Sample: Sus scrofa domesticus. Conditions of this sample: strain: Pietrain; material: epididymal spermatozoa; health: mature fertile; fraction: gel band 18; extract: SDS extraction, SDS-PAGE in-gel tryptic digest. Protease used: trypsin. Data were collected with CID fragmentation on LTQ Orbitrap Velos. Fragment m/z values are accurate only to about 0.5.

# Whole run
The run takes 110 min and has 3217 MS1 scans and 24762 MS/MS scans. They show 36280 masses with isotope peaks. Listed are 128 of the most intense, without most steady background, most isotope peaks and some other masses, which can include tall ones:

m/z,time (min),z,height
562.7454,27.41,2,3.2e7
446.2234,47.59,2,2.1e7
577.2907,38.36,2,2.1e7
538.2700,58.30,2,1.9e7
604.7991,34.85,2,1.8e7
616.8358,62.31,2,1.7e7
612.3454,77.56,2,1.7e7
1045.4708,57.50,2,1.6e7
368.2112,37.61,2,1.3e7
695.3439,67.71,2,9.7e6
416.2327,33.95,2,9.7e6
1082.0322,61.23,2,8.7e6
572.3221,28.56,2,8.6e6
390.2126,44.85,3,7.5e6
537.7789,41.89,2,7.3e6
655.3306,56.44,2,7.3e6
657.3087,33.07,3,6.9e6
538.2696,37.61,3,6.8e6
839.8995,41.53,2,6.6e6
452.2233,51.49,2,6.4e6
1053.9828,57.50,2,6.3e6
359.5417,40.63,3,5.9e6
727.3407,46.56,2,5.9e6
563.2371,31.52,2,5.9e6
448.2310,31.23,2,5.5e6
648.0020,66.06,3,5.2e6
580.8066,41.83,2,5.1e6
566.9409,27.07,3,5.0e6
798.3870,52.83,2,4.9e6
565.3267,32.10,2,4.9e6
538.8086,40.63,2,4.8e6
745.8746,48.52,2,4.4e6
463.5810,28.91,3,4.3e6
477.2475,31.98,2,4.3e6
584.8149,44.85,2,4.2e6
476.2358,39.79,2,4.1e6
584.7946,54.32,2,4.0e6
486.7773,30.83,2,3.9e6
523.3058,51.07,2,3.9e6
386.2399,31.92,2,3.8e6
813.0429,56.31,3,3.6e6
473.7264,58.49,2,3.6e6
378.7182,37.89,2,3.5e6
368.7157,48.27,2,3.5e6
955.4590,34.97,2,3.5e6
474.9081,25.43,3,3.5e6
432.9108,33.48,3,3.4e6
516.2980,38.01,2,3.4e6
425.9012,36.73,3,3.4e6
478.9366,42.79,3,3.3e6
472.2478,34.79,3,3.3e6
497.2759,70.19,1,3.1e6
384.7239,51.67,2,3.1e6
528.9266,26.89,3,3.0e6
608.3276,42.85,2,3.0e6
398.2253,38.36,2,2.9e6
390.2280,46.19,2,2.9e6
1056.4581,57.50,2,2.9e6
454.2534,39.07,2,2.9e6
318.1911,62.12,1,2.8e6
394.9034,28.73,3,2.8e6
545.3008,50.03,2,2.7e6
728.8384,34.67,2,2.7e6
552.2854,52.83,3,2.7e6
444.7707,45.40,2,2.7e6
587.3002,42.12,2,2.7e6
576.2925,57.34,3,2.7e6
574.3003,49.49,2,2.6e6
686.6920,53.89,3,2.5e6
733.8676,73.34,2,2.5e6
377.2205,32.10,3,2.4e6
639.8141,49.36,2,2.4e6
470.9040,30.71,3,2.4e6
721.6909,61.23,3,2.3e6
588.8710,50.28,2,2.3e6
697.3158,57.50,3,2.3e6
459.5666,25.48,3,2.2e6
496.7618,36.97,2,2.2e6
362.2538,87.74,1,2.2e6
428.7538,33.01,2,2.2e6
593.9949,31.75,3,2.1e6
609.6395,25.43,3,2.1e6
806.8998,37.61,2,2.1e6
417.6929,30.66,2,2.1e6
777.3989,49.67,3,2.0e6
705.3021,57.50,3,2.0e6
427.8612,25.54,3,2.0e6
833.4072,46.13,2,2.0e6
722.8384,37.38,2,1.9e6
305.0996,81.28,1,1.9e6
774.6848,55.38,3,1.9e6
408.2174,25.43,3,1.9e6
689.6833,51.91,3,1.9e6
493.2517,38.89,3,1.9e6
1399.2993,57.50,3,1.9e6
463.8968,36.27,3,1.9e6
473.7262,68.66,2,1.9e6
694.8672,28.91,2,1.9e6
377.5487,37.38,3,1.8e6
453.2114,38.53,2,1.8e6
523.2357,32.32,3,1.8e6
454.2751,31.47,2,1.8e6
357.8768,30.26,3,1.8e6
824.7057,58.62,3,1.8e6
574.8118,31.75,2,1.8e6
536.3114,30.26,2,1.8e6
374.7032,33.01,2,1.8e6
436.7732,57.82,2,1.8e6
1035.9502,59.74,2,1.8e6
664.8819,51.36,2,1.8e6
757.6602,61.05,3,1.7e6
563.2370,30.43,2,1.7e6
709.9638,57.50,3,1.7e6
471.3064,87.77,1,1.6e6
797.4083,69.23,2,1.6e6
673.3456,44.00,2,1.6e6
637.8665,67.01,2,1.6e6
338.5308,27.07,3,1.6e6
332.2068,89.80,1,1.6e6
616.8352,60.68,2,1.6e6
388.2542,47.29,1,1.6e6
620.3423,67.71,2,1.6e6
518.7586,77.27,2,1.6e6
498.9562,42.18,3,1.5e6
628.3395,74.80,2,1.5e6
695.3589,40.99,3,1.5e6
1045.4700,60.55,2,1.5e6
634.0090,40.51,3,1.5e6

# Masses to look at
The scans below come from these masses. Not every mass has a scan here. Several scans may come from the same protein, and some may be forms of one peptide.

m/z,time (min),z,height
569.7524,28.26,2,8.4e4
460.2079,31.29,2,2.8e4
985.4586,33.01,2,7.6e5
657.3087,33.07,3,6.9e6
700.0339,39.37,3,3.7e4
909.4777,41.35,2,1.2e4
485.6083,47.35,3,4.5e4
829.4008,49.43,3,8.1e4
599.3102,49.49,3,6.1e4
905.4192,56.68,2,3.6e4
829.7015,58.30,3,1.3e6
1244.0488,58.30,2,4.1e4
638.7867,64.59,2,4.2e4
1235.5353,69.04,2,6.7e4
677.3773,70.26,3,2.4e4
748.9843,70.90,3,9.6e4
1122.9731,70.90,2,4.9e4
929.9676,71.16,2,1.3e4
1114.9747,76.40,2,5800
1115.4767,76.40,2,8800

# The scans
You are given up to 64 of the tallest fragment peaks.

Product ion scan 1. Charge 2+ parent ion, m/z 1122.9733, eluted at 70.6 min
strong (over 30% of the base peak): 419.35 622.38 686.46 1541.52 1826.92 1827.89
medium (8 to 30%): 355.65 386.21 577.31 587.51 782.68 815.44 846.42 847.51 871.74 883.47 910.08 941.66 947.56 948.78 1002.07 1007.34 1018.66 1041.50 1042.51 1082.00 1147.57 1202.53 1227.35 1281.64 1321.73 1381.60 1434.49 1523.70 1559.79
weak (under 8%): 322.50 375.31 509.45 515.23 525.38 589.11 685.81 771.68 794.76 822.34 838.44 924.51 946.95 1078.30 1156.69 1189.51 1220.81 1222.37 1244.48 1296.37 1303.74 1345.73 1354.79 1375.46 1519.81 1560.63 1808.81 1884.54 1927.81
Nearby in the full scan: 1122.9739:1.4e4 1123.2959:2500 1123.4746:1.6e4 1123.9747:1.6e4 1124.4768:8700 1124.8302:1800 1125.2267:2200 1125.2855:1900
Peak identities:
y2	322.50
b3	375.31
y3	419.35
y6	686.46
y14^2	782.68
y7	846.42
y7 iso1	847.51
b7	924.51
y8	947.56
b8-18	1007.34
y9	1018.66
y11-18	1202.53
y11	1220.81
b10	1227.35
y12-18	1303.74
y12	1321.73
b12-18	1381.60
b13-18	1541.52
b13	1559.79
b13 iso1	1560.63
b16-18	1808.81
b16	1826.92
b16 iso1	1827.89
First choice: DC[Carbamidomethyl]VFC[Carbamidomethyl]ELTDSATC[Carbamidomethyl]PGIPM[Oxidation]R
Est. probability: 99%

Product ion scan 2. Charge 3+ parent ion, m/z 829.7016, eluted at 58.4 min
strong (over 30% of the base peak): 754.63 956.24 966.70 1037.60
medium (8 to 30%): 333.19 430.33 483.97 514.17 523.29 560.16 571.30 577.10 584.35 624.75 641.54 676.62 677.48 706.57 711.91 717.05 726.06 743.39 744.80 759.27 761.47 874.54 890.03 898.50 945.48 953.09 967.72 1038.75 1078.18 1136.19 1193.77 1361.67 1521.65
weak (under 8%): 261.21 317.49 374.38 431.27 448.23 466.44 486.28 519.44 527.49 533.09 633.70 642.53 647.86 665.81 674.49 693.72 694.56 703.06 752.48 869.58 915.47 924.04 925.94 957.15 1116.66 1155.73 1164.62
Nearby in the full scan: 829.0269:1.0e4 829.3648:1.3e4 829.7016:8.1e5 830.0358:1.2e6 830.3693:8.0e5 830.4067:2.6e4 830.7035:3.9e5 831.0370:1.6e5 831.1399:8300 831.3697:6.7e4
Peak identities:
y2	261.21
b3	333.19
y3	374.38
b4-18	430.33
b4	448.23
y9^2	483.97
y10^2	519.44
b5	577.10
y5	584.35
y6	641.54
b11^2	647.86
y13^2	665.81
b12^2	676.62
b13-18^2	717.05
b13^2	726.06
y15^2	744.80
b14-18^2	752.48
y7	754.63
b14^2	761.47
y8	869.58
y17^2	898.50
b17^2	924.04
y18^2	956.24
y9	966.70
y9 iso1	967.72
y10	1037.60
y10 iso1	1038.75
y20^2	1078.18
y12	1193.77
b14	1521.65
First choice: C[Carbamidomethyl]GDDEDC[Carbamidomethyl]FTGHGVAPDIGPIINK
Est. probability: 99%

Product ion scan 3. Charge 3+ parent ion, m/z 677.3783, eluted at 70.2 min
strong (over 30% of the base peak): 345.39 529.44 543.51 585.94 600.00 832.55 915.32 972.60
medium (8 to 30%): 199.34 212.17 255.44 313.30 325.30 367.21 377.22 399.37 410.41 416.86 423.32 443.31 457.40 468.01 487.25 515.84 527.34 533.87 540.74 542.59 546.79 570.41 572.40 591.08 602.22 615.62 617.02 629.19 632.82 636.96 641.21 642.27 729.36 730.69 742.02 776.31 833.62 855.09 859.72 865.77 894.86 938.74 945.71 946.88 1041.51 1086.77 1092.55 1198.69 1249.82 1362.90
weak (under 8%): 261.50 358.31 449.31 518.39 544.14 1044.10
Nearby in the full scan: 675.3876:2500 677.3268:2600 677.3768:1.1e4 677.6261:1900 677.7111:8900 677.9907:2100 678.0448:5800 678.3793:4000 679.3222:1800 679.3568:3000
Peak identities:
b4	313.30
y3	345.39
y7^2	416.86
b6	457.40
b11^2	543.51
y9^2	546.79
y5	572.40
b12^2	600.00
y7	832.55
y7 iso1	833.62
y15^2	859.72
b10	938.74
y8	945.71
y8 iso1	946.88
y9	1092.55
b12	1198.69
First choice: AGLAGSRDPLFIYPNIIGR
Est. probability: 90%

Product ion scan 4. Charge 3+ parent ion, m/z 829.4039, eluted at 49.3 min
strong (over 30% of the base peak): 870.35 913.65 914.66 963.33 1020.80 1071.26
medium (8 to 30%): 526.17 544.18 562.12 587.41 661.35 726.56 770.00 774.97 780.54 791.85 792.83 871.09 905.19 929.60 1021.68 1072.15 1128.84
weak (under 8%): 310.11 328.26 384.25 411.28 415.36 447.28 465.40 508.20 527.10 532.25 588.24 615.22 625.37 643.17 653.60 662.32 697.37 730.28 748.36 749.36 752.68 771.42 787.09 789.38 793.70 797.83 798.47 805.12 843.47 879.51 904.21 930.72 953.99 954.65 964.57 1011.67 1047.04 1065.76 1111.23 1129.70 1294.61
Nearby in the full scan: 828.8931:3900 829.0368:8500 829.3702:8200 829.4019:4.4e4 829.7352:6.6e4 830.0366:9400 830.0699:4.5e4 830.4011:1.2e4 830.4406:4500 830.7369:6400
Peak identities:
b4	447.28
y8^2	465.40
b5-18	544.18
b5	562.12
y10^2	587.41
b6-18	643.17
b6	661.35
b6 iso1	662.32
y12^2 or y6-18	726.56
b7-18	730.28
b7	748.36
y13^2	770.00
y15^2	870.35
y16^2	913.65
y8	929.60
y8 iso1	930.72
y17^2	963.33
y18^2	1020.80
y19^2	1071.26
y20^2	1128.84
First choice: [Acetyl]-STDTDVSLSSYDEDQGSKLIRK
Est. probability: 90%

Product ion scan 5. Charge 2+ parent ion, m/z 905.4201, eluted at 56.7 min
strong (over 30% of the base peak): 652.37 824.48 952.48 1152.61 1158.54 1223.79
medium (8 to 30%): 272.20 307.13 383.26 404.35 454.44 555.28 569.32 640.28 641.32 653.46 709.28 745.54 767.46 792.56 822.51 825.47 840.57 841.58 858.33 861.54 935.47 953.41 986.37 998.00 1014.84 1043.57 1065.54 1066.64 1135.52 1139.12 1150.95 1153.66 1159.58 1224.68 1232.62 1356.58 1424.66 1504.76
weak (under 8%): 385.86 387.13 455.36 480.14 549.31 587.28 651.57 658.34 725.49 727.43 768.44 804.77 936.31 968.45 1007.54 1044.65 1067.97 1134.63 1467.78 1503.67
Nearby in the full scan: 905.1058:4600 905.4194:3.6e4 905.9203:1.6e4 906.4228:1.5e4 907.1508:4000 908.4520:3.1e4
Peak identities:
b3	272.20
y2	307.13
b4	387.13
y3	454.44
y3 iso1	455.36
y4	555.28
b6-18	569.32
b6	587.28
b7-18	640.28
y5	652.37
y5 iso1	653.46
b7	658.34
b8-18	727.43
b8	745.54
y6	767.46
y7	824.48
y7 iso1	825.47
b9-18	840.57
b9	858.33
y8-17	935.47
y8-17 iso1	936.31
y8	952.48
y8 iso1	953.41
b10-18	968.45
b10	986.37
b11	1043.57
b11 iso1	1044.65
y9	1065.54
y9 iso1	1066.64
y10-18	1134.63
y10-17	1135.52
y10	1152.61
y10 iso1	1153.66
b12	1158.54
b12 iso1	1159.58
y11	1223.79
y11 iso1	1224.68
b14	1356.58
b15	1503.67
First choice: SLADAEASLQGDPTFC[Carbamidomethyl]K
Est. probability: 99%

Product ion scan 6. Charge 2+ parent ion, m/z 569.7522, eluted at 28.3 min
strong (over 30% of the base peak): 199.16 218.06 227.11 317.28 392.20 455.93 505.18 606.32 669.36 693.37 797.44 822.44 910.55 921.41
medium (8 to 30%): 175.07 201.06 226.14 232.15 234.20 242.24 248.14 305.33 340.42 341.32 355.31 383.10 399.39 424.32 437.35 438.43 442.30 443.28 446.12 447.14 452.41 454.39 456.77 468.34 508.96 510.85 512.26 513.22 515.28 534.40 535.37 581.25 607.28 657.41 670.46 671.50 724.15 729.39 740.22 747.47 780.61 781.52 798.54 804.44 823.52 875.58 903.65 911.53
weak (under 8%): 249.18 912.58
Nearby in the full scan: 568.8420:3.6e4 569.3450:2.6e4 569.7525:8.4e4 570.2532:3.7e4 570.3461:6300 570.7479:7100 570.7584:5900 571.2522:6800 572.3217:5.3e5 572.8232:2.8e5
Peak identities:
y1	175.07
b2	218.06
y2	232.15
b3	317.28
y3	392.20
b4	446.12
y4	505.18
b5-18	515.28
y5	606.32
y5 iso1	607.28
y6	693.37
b7-18	729.39
b7	747.47
y7	822.44
y7 iso1	823.52
y8	921.41
First choice: GC[Carbamidomethyl]VQ[Deamidated]STLC[Carbamidomethyl]GR
Est. probability: 99%

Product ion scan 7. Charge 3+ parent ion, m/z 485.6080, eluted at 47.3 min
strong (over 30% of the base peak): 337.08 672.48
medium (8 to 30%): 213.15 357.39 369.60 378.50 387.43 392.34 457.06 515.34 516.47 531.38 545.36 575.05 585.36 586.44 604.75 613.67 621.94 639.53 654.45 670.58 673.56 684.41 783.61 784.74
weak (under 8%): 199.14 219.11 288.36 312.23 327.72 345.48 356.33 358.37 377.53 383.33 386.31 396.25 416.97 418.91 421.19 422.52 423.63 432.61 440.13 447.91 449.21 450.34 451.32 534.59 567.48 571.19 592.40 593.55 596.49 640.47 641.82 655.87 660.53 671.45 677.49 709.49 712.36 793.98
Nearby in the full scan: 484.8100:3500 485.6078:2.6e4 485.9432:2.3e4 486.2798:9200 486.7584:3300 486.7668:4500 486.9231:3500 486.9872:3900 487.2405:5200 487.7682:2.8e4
Peak identities:
b2	213.15
y5^2	337.08
y6^2	386.31
b7^2	392.34
y10^2	621.94
y5-18	654.45
y5	672.48
y5 iso1	673.56
b6	684.41
b7	783.61
b7 iso1	784.74
First choice: IVREEGVPTLWR
Est. probability: 99%

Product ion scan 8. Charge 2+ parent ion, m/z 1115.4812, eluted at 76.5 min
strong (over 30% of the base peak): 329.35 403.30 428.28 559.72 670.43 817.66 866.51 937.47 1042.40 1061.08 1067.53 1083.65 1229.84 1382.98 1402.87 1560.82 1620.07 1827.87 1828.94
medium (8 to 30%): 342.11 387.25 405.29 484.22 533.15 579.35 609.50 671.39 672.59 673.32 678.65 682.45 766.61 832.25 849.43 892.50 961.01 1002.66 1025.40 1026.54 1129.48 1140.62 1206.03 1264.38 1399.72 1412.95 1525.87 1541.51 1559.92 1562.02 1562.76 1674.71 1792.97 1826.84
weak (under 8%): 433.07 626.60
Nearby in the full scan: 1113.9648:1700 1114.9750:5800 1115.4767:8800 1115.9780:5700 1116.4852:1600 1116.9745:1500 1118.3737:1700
Peak identities:
y3	403.30
y6	670.43
y6 iso1	671.39
b5	682.45
y9	1002.66
b8	1025.40
b9	1140.62
b12	1399.72
b13-18	1541.51
b16	1826.84
First choice: DC[Carbamidomethyl]VFC[Carbamidomethyl]ELTDSATC[Carbamidomethyl]PGIPMR isolated at M+1
Est. probability: 50%

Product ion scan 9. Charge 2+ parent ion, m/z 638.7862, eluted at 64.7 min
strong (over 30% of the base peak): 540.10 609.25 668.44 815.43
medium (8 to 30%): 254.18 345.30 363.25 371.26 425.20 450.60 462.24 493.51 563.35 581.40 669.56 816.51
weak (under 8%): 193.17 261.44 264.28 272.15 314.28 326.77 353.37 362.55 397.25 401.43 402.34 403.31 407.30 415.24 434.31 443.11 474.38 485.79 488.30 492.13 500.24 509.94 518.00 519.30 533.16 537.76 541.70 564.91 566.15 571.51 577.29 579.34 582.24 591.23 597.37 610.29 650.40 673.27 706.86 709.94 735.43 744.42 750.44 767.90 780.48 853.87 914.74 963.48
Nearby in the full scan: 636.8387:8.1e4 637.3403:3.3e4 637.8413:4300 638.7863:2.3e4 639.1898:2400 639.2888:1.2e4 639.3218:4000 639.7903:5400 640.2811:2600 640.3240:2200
Peak identities:
b3-18	345.30
b3	363.25
y3-17	407.30
a4	434.31
b4	462.24
y4	571.51
y9^2 or a5	581.40
b5-18	591.23
b5	609.25
b5 iso1	610.29
y5	668.44
y5 iso1	669.56
y6	815.43
y6 iso1	816.51
First choice: DSC[Carbamidomethyl]VFPFNYK
Est. probability: 99%

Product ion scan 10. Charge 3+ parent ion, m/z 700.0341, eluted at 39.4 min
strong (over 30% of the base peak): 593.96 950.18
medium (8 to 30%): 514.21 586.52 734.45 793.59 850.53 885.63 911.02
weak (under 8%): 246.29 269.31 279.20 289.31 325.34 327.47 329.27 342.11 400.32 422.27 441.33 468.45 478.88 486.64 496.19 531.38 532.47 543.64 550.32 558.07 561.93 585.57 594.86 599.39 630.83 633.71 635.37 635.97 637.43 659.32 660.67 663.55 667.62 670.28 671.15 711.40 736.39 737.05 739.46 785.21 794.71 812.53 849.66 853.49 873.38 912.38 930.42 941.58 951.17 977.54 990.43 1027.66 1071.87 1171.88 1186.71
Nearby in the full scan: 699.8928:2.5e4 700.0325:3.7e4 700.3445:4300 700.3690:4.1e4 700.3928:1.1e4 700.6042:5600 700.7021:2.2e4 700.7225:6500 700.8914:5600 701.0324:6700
Peak identities:
y2	289.31
b3	329.27
b5-17	496.19
y4-17 or y9^2	514.21
y4	531.38
y11^2	586.52
y12^2	635.97
y5	659.32
y14^2	736.39
y15^2	793.59
y17^2	885.63
y8	930.42
y18^2	950.18
y9	1027.66
First choice: AQEAINNSVGSPASIKLENR
Est. probability: 99%

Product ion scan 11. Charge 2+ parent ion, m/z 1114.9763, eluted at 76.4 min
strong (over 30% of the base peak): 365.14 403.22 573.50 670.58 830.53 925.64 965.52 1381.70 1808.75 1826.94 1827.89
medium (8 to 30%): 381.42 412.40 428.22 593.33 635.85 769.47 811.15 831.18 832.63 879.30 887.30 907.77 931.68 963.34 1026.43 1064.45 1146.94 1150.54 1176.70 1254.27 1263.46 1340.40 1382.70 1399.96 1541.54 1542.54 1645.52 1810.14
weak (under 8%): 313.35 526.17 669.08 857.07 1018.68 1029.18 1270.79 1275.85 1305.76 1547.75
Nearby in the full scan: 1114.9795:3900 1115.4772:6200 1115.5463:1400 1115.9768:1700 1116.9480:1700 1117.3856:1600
Compared with scan 1, this peptide measures about 15.99 Da lighter. The peaks in common include that scan's b16. Moved by the same mass: that scan's y3 to 403.22, y6 to 670.58, y7 to 830.53, y8 to 931.68, y12 to 1305.76.
Peak identities:
y3	403.22
y5	573.50
y6	670.58
y7	830.53
y8	931.68
a11	1270.79
y12	1305.76
b12-18	1381.70
b12-18 iso1	1382.70
y14	1547.75
b16	1826.94
b16 iso1	1827.89
First choice: DC[Carbamidomethyl]VFC[Carbamidomethyl]ELTDSATC[Carbamidomethyl]PGIPMR
Est. probability: 90%

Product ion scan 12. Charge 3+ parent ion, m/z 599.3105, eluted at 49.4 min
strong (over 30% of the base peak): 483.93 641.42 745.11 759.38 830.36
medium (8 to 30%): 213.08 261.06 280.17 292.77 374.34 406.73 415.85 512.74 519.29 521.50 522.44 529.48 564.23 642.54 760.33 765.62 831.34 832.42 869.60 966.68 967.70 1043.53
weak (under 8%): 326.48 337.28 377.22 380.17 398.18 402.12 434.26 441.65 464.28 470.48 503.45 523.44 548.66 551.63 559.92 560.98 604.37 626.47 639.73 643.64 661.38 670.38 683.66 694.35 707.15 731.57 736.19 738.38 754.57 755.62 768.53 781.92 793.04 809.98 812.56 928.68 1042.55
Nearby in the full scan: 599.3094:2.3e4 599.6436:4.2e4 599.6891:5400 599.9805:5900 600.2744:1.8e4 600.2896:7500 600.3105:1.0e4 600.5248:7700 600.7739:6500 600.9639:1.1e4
Compared with scan 2, the neutral mass is about 691.17 Da lighter. Recurring here: that scan's y3, y6, y7, y8, y9, y9^2, y10^2 and y15^2. Shifted by that mass, divided by the ion's charge: that scan's b14 to 830.36 (b8 here), b14^2 to 415.85 (b8^2 here).
Peak identities:
y2	261.06
a2	280.17
y5^2	292.77
y3	374.34
b8-18^2	406.73
b8^2	415.85
b9^2	464.28
y9^2	483.93
b10-18^2	512.74
y10^2	519.29
y6	641.42
y6 iso1	642.54
y14^2	694.35
y15^2	745.11
y7	754.57
b7	759.38
b7 iso1	760.33
b15^2	768.53
b8	830.36
b8 iso1	831.34
y8	869.60
y9	966.68
b10	1042.55
First choice: C[Carbamidomethyl]FTGHGVAPDIGPIINK
Est. probability: 99%

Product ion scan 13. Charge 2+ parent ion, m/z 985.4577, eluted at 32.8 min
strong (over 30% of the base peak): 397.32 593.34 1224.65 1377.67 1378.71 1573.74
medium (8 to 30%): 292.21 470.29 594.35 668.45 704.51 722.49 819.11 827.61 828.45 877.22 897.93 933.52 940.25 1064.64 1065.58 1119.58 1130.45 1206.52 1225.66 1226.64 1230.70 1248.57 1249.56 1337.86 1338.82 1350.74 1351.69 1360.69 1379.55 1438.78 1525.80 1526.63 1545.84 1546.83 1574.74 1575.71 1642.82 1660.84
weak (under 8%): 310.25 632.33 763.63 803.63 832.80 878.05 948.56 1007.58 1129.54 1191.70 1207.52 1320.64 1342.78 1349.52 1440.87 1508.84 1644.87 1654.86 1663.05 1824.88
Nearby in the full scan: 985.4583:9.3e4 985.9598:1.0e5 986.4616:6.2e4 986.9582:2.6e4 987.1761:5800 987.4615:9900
Peak identities:
y2-18	292.21
y2	310.25
y3	397.32
y5	593.34
y5 iso1	594.35
y6-18	704.51
y6	722.49
y13^2	763.63
y14^2	827.61
y15^2	877.22
y8	1007.58
y9	1064.64
y9 iso1	1065.58
b10	1119.58
y10	1224.65
y10 iso1	1225.66
b11-18	1230.70
b11	1248.57
b11 iso1	1249.56
y11-17	1320.64
y11	1337.86
y11 iso1	1338.82
b12-17	1360.69
b12	1377.67
b12 iso1	1378.71
y12	1438.78
y13-17	1508.84
y13	1525.80
y13 iso1	1526.63
a14	1545.84
b14	1573.74
b14 iso1	1574.74
b15-18	1642.82
b15	1660.84
First choice: GC[Carbamidomethyl]VQSTLC[Carbamidomethyl]GREEPVSYK
Est. probability: 99%

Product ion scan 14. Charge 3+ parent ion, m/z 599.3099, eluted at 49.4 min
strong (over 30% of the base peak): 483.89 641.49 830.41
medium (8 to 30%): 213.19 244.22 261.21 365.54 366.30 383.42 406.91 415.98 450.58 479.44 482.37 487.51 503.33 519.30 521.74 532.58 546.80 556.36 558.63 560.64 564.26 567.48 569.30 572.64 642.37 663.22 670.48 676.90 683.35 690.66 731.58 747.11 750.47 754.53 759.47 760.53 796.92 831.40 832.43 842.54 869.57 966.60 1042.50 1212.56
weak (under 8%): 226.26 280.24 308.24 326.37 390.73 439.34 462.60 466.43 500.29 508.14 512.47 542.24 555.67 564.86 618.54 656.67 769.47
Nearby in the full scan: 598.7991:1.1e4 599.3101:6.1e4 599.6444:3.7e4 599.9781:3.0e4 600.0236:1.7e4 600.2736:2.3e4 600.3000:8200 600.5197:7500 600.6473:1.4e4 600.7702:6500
The same precursor as scan 12 and at about the same time. Shared peaks include scan 12's b10, y2, y6, y7, y8, y9, y9^2 and y10^2.
Peak identities:
y2-17 or y4^2	244.22
y2	261.21
a2	280.24
b2	308.24
b8-18^2	406.91
b8^2	415.98
y9^2	483.89
y4	487.51
y10^2	519.30
b10^2	521.74
b11-18^2 or y11^2	569.30
y6	641.49
y6 iso1	642.37
y7	754.53
b7 or b15-18^2	759.47
b8	830.41
b8 iso1	831.40
y8	869.57
y9	966.60
b10	1042.50
b12	1212.56
First choice: C[Carbamidomethyl]FTGHGVAPDIGPIINK
Est. probability: 99%

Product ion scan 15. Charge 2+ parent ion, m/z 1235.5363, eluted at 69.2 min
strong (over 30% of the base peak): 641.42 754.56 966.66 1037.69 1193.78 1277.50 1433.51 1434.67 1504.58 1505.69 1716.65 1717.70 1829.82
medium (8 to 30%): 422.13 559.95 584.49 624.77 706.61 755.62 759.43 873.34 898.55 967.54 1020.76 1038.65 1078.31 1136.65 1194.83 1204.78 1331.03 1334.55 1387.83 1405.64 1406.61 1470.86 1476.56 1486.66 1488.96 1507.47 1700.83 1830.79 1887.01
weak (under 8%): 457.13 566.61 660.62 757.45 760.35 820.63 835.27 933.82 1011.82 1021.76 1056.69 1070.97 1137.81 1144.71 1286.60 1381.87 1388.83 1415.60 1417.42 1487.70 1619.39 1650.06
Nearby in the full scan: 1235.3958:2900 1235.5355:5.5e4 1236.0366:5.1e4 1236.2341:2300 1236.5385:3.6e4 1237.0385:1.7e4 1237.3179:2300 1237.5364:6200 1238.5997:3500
Against scan 2, this peptide measures about 17.02 Da lighter. Recurring here: scan 2's y5, y6, y7, y9, y10, y12, y17^2 and y20^2. Moved by the same mass: that scan's b14 to 1504.58.
Peak identities:
y11-18^2	559.95
y5	584.49
y6	641.42
y7	754.56
y7 iso1	755.62
b7	835.27
y17^2	898.55
y9	966.66
y9 iso1	967.54
y19-18^2	1011.82
y19^2	1020.76
y10	1037.69
y10 iso1	1038.65
y20^2	1078.31
y11	1136.65
y11 iso1	1137.81
y12	1193.78
y12 iso1	1194.83
b11	1277.50
y13	1331.03
b12	1334.55
y14	1387.83
y14 iso1	1388.83
b13-18	1415.60
b13	1433.51
b13 iso1	1434.67
y15-18	1470.86
a14	1476.56
b14-18	1486.66
b14-18 iso1	1487.70
y15	1488.96
b14	1504.58
b14 iso1	1505.69
b16	1716.65
b16 iso1	1717.70
b17	1829.82
b17 iso1	1830.79
First choice: C[Pyro-carbamidomethyl]GDDEDC[Carbamidomethyl]FTGHGVAPDIGPIINK
Est. probability: 70%

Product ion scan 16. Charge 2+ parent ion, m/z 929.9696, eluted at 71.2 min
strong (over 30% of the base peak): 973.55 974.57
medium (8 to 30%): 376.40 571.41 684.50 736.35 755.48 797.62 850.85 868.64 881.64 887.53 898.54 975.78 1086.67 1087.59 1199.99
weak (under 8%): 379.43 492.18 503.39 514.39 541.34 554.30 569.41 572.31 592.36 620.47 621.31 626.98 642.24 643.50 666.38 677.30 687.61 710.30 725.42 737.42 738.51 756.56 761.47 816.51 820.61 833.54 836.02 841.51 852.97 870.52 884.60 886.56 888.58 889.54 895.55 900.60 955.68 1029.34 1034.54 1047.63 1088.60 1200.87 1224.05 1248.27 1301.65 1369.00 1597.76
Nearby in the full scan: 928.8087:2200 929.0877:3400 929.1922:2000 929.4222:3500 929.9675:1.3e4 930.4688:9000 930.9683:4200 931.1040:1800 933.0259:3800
Peak identities:
y3	376.40
b6-18	571.41
y5	677.30
y13-18^2	684.50
b8-18	755.48
b8-18 iso1	756.56
y16^2	850.85
b9-18	868.64
b9	886.56
y8-18	898.54
y9-18	955.68
y9	973.55
y9 iso1	974.57
y10	1086.67
y10 iso1	1087.59
y11	1199.99
y11 iso1	1200.87
b16	1597.76
First choice: ASLTTDALLGPAAWDNSR
Est. probability: 90%

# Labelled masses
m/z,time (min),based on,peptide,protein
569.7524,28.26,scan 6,GC[Carbamidomethyl]VQ[Deamidated]STLC[Carbamidomethyl]GR,SPACA4
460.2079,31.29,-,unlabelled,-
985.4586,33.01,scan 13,GC[Carbamidomethyl]VQSTLC[Carbamidomethyl]GREEPVSYK,SPACA4
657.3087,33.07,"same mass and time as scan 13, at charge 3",GC[Carbamidomethyl]VQSTLC[Carbamidomethyl]GREEPVSYK,SPACA4
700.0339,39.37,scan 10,AQEAINNSVGSPASIKLENR,Outer dynein arm-docking complex subunit 4 (A0A8D1T7N7)
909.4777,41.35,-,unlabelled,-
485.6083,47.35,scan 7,IVREEGVPTLWR,SLC25A11
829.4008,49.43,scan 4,[Acetyl]-STDTDVSLSSYDEDQGSKLIRK,HIGD1A
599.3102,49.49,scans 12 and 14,C[Carbamidomethyl]FTGHGVAPDIGPIINK,SPACA4
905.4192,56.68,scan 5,SLADAEASLQGDPTFC[Carbamidomethyl]K,Outer dynein arm-docking complex subunit 4 (A0A8D1T7N7)
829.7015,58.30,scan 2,C[Carbamidomethyl]GDDEDC[Carbamidomethyl]FTGHGVAPDIGPIINK,SPACA4
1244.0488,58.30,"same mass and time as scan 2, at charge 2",C[Carbamidomethyl]GDDEDC[Carbamidomethyl]FTGHGVAPDIGPIINK,SPACA4
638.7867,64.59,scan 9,DSC[Carbamidomethyl]VFPFNYK,ELSPBP1
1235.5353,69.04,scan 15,C[Pyro-carbamidomethyl]GDDEDC[Carbamidomethyl]FTGHGVAPDIGPIINK (uncertain),"SPACA4, if the peptide is right"
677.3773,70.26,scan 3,AGLAGSRDPLFIYPNIIGR,ACTRT3
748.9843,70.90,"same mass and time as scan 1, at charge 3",DC[Carbamidomethyl]VFC[Carbamidomethyl]ELTDSATC[Carbamidomethyl]PGIPM[Oxidation]R,SPACA4
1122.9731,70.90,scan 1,DC[Carbamidomethyl]VFC[Carbamidomethyl]ELTDSATC[Carbamidomethyl]PGIPM[Oxidation]R,SPACA4
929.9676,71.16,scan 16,ASLTTDALLGPAAWDNSR,IQ domain-containing protein N (A0A8D0XMN2)
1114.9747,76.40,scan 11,DC[Carbamidomethyl]VFC[Carbamidomethyl]ELTDSATC[Carbamidomethyl]PGIPMR,SPACA4
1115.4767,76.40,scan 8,DC[Carbamidomethyl]VFC[Carbamidomethyl]ELTDSATC[Carbamidomethyl]PGIPMR isolated at M+1 (uncertain),"SPACA4, if the peptide is right"

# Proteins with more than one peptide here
- Scans 1, 2, 6, 11, 12, 13 and 14: 5 peptides of Sperm acrosome associated 4 (SPACA4, D5K890). These scans cover residues 22-80 of its 126 residues. Scans 8 and 15 may belong here too.
- Scans 5 and 10: 2 peptides of Outer dynein arm-docking complex subunit 4 (A0A8D1T7N7). These scans cover residues 66-82 and 123-142 of its 689 residues.